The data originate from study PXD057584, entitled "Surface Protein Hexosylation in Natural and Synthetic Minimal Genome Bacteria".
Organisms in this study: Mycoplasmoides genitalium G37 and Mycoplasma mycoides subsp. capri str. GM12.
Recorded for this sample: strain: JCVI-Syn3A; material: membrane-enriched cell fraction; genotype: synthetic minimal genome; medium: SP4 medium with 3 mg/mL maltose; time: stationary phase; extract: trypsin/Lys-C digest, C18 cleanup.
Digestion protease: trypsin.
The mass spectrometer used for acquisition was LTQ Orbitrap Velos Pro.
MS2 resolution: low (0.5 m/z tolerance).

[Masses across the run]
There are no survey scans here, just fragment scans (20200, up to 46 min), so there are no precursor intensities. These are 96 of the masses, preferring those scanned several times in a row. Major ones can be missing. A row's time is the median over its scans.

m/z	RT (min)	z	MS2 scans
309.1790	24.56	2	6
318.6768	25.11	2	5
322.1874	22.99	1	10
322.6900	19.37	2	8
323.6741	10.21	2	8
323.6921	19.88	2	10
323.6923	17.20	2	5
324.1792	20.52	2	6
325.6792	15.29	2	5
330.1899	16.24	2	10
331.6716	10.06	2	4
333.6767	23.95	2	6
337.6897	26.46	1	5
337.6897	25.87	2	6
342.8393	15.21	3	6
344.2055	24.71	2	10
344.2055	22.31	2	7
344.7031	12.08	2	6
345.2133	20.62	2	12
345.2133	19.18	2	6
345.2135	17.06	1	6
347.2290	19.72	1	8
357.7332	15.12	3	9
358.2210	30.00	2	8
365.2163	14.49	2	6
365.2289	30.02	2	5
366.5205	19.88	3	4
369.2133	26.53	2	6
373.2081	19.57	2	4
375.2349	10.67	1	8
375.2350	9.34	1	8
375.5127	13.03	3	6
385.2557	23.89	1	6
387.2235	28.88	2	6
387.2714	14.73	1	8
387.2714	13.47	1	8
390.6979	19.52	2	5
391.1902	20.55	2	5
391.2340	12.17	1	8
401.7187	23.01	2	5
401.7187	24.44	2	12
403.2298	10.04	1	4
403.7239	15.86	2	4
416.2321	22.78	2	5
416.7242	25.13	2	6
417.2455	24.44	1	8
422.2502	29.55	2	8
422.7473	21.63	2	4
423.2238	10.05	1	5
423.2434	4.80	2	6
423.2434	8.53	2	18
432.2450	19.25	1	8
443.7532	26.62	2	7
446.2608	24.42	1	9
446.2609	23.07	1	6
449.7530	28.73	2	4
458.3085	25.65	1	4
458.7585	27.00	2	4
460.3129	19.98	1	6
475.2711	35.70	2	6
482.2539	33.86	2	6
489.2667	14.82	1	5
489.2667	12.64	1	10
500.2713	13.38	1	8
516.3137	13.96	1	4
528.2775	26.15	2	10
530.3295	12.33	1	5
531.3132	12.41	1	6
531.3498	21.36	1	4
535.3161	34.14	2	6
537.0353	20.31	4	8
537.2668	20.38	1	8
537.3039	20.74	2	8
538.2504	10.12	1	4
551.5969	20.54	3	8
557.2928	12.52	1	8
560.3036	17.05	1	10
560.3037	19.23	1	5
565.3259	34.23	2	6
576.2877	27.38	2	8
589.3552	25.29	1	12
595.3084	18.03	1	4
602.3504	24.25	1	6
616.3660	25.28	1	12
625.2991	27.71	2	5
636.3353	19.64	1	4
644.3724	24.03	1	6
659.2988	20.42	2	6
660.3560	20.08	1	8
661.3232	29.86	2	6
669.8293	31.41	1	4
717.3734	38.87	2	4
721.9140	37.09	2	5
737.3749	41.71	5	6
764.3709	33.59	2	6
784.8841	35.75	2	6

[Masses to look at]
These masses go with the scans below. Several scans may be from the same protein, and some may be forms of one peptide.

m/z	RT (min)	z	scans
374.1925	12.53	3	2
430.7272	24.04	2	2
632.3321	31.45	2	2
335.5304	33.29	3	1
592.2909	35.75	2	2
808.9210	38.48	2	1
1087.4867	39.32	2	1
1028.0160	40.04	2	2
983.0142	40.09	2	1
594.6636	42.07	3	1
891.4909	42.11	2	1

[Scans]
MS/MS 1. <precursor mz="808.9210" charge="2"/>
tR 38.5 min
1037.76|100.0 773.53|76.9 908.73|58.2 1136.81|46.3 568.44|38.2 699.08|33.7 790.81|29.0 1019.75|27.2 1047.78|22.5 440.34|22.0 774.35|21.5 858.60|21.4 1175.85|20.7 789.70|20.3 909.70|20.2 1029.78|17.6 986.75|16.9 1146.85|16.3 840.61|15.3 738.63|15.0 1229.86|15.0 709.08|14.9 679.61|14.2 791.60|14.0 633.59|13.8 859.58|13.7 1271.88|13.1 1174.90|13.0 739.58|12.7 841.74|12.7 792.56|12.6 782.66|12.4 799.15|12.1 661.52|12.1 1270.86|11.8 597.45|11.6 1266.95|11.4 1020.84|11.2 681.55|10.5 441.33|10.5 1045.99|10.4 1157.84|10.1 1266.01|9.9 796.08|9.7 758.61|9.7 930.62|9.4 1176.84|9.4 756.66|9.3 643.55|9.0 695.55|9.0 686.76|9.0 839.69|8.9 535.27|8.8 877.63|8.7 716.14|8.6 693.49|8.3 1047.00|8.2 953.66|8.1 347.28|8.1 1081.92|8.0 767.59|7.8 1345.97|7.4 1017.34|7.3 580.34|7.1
Explained peaks:
347.28: y_3
597.45: y_5
908.73: y_8
1037.76: y_9
1136.81: y_10
1266.01: y_11
633.59: y_11(2+)
699.08: y_12(2+)
580.34: b_5
1270.86: b_11
693.49: y_6-NH3
1019.75: y_9-H2O
681.55: a_6
909.70: y_8+i
1020.84: y_9-H2O+i
First choice: GYMEVETPILHSLK
Assignment confidence: 99%
Protein: Lysine--tRNA ligase (lysS, Q6MUG2, Mycoplasma mycoides)

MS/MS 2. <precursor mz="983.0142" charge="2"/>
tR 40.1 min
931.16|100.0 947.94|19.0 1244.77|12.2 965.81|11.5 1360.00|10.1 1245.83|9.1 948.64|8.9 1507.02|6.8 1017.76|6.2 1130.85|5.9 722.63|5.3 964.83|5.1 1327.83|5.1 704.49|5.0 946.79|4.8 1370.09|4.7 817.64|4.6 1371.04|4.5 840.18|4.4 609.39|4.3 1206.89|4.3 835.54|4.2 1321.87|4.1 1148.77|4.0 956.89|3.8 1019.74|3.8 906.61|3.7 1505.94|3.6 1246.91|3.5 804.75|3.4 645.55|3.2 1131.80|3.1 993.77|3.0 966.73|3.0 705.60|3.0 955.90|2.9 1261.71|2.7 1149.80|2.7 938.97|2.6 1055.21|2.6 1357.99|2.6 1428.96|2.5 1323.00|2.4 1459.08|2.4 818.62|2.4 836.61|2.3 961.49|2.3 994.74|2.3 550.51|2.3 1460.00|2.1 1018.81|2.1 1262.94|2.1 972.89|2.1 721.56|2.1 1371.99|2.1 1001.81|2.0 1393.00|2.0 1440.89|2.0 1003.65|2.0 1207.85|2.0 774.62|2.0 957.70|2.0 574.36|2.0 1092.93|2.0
Explained peaks:
550.51: y_4
993.77: y_8
1206.89: y_10
1507.02: y_12
994.74: y_8+i
1207.85: y_10+i
First choice: PFITHYNVLNTDVYLR
Assignment confidence: 75%
Protein: Lysine--tRNA ligase (lysS, Q6MUG2, Mycoplasma mycoides), if the peptide is right

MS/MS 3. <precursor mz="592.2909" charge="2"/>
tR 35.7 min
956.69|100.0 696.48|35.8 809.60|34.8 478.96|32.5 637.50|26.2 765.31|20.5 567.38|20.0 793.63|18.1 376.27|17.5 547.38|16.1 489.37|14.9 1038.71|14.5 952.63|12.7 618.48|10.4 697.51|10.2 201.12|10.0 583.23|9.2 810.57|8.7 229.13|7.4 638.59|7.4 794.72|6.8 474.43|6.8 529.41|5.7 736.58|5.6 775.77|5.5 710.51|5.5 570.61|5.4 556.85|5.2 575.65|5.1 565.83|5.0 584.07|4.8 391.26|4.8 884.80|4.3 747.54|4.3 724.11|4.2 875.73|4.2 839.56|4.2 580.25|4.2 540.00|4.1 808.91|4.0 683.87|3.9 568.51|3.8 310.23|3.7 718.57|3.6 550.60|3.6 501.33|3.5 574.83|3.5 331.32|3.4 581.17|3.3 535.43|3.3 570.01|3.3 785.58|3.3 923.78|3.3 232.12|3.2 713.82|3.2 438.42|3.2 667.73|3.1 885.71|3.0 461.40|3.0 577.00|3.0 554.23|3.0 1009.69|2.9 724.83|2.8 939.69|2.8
Explained peaks:
474.43: y_4
637.50: y_5
736.58: y_6
793.63: y_7
535.43: y_9(2+)
391.26: b_4
547.38: b_6
710.51: b_7
839.56: b_8
952.63: b_9
1009.69: b_10
718.57: y_6-H2O
529.41: b_6-H2O
583.23: precursor-H2O(2+)
638.59: y_5+i
794.72: y_7+i
First choice: GGFEGVYEIGR
Assignment confidence: 99%
Protein: Lysine--tRNA ligase (lysS, Q6MUG2, Mycoplasma mycoides)

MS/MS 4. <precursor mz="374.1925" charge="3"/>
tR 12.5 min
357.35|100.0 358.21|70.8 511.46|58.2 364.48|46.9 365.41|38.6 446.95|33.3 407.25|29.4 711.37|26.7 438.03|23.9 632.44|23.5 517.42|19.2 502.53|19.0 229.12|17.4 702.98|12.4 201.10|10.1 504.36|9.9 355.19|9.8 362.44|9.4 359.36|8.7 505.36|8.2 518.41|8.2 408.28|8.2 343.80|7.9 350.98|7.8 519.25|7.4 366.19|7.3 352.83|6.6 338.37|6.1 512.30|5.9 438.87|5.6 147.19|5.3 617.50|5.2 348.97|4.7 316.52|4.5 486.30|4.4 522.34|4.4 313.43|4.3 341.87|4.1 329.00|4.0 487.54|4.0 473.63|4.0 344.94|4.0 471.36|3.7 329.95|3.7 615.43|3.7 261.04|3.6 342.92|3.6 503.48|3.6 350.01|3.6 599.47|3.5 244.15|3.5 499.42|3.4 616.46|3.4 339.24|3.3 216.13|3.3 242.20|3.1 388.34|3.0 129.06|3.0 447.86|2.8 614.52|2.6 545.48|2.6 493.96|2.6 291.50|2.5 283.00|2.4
Explained peaks:
147.19: y_1
407.25: y_3
522.34: y_4
446.95: y_7(2+)
511.46: y_8(2+)
229.12: b_2
471.36: b_4
599.47: b_5
201.10: a_2
357.35: b_3 or b_6(2+)
408.28: y_3+i
First choice: VEQNKDPYK
Assignment confidence: 99%
Protein: Lysine--tRNA ligase (lysS, Q6MUG2, Mycoplasma mycoides)

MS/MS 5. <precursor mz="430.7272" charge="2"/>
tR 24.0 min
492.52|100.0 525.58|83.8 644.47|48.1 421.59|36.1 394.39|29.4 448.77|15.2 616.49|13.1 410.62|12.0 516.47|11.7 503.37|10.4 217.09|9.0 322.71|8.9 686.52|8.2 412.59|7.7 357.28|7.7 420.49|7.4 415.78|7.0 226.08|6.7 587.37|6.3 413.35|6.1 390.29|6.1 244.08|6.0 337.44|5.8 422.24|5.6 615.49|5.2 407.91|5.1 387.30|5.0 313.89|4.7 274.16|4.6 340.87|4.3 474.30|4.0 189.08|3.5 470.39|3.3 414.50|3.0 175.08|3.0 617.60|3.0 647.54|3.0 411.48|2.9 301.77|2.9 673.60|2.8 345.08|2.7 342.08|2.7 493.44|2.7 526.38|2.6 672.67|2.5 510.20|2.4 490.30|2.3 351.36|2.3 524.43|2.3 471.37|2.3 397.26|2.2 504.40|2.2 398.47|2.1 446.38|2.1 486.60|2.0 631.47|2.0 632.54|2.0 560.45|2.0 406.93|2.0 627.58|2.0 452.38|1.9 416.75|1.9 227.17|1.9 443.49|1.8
Explained peaks:
175.08: y_1
274.16: y_2
516.47: y_4
644.47: y_5
322.71: y_5(2+)
217.09: b_2
345.08: b_3
474.30: b_4
587.37: b_5
686.52: b_6
189.08: a_2
421.59: precursor-H2O(2+)
First choice: SEQELVR
Assignment confidence: 90%
Protein: Lysine--tRNA ligase (lysS, Q6MUG2, Mycoplasma mycoides)

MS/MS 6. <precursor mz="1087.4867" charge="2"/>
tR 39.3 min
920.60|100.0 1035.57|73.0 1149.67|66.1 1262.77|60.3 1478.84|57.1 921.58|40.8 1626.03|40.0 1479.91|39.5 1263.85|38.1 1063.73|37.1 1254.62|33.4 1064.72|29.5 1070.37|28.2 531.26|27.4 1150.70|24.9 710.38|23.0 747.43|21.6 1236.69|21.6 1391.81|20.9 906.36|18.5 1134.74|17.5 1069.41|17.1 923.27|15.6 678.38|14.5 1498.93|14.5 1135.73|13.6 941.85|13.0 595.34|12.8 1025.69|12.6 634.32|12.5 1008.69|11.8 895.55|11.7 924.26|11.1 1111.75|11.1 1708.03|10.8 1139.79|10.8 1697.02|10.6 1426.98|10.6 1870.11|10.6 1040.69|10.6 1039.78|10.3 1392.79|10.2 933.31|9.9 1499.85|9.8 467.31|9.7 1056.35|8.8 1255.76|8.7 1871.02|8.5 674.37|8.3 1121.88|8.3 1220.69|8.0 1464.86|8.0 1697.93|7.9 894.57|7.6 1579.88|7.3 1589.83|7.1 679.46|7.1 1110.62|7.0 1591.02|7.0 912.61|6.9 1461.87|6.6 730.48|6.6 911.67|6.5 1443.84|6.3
Explained peaks:
467.31: y_3
595.34: y_4
710.38: y_5
920.60: y_7
1035.57: y_8
1149.67: y_9
1262.77: y_10
1391.81: y_11
1478.84: y_12
1626.03: y_13
1697.02: y_14
906.36: y_15(2+)
941.85: y_16(2+)
912.61: b_8
1025.69: b_9
1139.79: b_10
1254.62: b_11
1464.86: b_13
1579.88: b_14
1708.03: b_15
1461.87: y_12-NH3
531.26: b_5-H2O
678.38: b_6-H2O
894.57: b_8-H2O
895.55: b_8-NH3
1236.69: b_11-H2O
921.58: y_7+i
1150.70: y_9+i
1255.76: b_11+i
1263.85: y_10+i
1392.79: y_11+i
1479.91: y_12+i
1697.93: y_14+i
First choice: EYANAFSELNDPIDQYER
Assignment confidence: 99%
Protein: Lysine--tRNA ligase (lysS, Q6MUG2, Mycoplasma mycoides)

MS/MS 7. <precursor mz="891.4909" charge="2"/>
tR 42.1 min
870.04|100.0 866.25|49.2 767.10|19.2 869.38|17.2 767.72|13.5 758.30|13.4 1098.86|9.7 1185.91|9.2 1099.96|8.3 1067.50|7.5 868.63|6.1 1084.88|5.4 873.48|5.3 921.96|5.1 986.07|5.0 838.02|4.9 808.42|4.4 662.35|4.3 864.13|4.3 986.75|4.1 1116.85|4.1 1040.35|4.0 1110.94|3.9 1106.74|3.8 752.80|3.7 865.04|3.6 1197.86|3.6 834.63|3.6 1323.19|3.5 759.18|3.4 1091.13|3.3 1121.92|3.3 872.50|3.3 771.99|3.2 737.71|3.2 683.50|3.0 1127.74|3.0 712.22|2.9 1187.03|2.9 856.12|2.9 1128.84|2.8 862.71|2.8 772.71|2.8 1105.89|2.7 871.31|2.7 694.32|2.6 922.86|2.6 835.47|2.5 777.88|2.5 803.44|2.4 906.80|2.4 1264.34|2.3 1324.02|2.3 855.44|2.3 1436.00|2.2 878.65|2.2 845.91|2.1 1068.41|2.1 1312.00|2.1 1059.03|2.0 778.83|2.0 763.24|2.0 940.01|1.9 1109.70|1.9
Explained peaks: nothing assigned
First choice: EDLLNLNQELVVVAGR
Assignment confidence: 90%
Protein: Lysine--tRNA ligase (lysS, Q6MUG2, Mycoplasma mycoides)

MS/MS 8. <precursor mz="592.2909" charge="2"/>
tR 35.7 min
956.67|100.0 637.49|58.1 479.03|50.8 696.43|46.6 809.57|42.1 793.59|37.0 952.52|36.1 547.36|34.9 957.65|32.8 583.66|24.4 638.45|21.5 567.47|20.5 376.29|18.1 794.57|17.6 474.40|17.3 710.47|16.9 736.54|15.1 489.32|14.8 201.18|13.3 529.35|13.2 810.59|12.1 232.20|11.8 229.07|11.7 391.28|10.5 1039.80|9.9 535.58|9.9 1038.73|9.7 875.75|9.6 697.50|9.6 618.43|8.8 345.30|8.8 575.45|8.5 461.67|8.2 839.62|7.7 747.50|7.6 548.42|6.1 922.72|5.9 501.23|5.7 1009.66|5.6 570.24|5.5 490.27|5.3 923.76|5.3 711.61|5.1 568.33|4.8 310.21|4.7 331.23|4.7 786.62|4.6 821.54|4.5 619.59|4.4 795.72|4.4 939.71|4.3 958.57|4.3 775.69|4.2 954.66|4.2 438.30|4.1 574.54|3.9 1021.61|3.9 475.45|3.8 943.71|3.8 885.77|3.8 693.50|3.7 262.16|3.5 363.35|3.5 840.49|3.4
The same precursor as scan 3 and at about the same time. Recurring here: that scan's b_8, b_9, b_10, y_4, y_5, y_6, y_7 and y_9(2+).
Explained peaks:
232.20: y_2
345.30: y_3
474.40: y_4
637.49: y_5
736.54: y_6
793.59: y_7
922.72: y_8
535.58: y_9(2+)
262.16: b_3
391.28: b_4
547.36: b_6
710.47: b_7
839.62: b_8
952.52: b_9
1009.66: b_10
529.35: b_6-H2O
821.54: b_8-H2O
363.35: a_4
583.66: precursor-H2O(2+)
475.45: y_4+i
548.42: b_6+i
638.45: y_5+i
711.61: b_7+i
794.57: y_7+i
840.49: b_8+i
First choice: GGFEGVYEIGR
Assignment confidence: 99%
Protein: Lysine--tRNA ligase (lysS, Q6MUG2, Mycoplasma mycoides)

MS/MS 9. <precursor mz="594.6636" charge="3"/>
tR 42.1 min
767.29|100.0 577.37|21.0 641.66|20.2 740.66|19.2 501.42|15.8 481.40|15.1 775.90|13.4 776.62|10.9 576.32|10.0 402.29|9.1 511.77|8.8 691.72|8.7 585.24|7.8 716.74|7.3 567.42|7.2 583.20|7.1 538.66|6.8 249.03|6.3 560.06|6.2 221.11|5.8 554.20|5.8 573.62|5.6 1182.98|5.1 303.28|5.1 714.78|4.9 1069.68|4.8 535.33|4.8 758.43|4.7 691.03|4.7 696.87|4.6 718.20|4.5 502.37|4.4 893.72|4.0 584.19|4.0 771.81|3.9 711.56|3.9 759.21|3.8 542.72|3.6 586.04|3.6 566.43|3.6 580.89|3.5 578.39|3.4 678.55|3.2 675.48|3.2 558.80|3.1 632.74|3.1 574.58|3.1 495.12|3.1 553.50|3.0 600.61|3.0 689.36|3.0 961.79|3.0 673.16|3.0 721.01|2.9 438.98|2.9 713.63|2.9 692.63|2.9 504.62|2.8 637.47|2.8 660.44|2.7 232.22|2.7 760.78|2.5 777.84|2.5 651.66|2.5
Explained peaks:
232.22: y_2
303.28: y_3
402.29: y_4
501.42: y_5
600.61: y_6
713.63: y_7
1069.68: b_9
535.33: b_9(2+)
641.66: b_11(2+)
691.03: b_12(2+)
740.66: b_13(2+)
775.90: b_14(2+)
567.42: b_5-H2O
767.29: b_14-H2O(2+)
502.37: y_5+i
First choice: EDLLNLNQELVVVAGR
Assignment confidence: 90%
Protein: Lysine--tRNA ligase (lysS, Q6MUG2, Mycoplasma mycoides)

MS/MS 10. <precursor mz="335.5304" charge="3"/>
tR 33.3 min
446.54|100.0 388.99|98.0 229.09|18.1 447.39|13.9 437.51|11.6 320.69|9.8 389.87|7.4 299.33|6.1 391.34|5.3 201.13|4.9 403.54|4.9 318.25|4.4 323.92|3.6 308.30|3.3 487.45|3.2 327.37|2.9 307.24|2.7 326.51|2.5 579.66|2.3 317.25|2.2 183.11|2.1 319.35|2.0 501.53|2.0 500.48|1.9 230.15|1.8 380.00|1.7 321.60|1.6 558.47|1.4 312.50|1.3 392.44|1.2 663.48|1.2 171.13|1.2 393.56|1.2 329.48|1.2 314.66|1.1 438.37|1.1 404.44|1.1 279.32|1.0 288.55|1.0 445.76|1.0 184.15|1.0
Explained peaks:
391.34: y_3
388.99: y_6(2+)
446.54: y_7(2+)
229.09: b_2
437.51: y_7-H2O(2+)
201.13: a_2
392.44: y_3+i
First choice: IDLSK[Carbamidomethyl]PFK
Assignment confidence: 75%
Protein: Lysine--tRNA ligase (lysS, Q6MUG2, Mycoplasma mycoides), if the peptide is right

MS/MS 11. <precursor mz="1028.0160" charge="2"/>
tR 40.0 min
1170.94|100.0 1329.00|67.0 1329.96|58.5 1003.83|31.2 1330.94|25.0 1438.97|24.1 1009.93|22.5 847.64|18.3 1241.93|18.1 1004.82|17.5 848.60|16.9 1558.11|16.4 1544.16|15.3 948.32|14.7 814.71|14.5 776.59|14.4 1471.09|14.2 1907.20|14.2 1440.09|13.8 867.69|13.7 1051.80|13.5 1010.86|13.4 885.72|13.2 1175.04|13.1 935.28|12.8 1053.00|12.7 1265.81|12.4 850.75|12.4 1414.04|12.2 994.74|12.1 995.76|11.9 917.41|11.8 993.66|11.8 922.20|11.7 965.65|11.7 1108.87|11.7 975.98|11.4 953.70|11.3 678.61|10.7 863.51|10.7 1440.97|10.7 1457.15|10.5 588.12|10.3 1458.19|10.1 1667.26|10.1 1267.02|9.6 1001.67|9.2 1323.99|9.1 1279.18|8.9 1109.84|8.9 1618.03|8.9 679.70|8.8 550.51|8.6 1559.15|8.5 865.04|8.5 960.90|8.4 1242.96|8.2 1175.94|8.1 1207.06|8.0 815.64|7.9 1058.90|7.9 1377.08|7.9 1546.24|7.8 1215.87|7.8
Explained peaks:
550.51: y_4
678.61: y_5
965.65: y_8
776.59: y_13(2+)
First choice: AAFVNIDDQDSSIQLYVR selected as M+1
Assignment confidence: 60%
Protein: Lysine--tRNA ligase (lysS, Q6MUG2, Mycoplasma mycoides), if the peptide is right

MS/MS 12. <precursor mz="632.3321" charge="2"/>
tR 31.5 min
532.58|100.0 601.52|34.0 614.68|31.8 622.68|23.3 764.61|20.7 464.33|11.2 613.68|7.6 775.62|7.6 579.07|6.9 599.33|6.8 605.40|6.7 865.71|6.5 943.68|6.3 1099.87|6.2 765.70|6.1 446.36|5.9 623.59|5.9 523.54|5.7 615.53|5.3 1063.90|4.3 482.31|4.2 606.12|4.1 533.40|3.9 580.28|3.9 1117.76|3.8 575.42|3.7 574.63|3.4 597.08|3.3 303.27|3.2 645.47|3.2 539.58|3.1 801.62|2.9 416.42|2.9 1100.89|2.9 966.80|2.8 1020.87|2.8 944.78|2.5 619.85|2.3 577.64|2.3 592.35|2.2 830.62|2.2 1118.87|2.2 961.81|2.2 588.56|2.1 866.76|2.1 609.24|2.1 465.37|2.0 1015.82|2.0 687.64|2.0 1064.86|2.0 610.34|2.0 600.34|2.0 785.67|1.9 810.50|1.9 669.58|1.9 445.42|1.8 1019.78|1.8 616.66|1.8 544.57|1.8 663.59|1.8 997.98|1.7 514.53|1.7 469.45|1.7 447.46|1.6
Explained peaks: nothing assigned
First choice: unidentified

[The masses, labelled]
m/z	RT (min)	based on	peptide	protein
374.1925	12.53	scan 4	VEQNKDPYK	lysS
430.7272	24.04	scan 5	SEQELVR	lysS
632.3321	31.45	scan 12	not assigned	-
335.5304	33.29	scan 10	IDLSK[Carbamidomethyl]PFK (uncertain)	lysS, if the peptide is right
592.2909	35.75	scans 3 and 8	GGFEGVYEIGR	lysS
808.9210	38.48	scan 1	GYMEVETPILHSLK	lysS
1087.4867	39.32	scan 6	EYANAFSELNDPIDQYER	lysS
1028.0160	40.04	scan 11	AAFVNIDDQDSSIQLYVR selected as M+1 (uncertain)	lysS, if the peptide is right
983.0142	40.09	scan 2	PFITHYNVLNTDVYLR (uncertain)	lysS, if the peptide is right
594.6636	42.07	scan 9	EDLLNLNQELVVVAGR	lysS
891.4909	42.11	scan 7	EDLLNLNQELVVVAGR	lysS

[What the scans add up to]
- Scans 1, 3, 4, 5, 6, 7, 8 and 9: 6 peptides of Lysine--tRNA ligase (lysS, Q6MUG2, Mycoplasma mycoides). These scans cover residues 8-14, 22-30, 53-68, 197-210, 245-255 and 417-434 of its 500 residues. Scans 2, 10 and 11 may belong here too.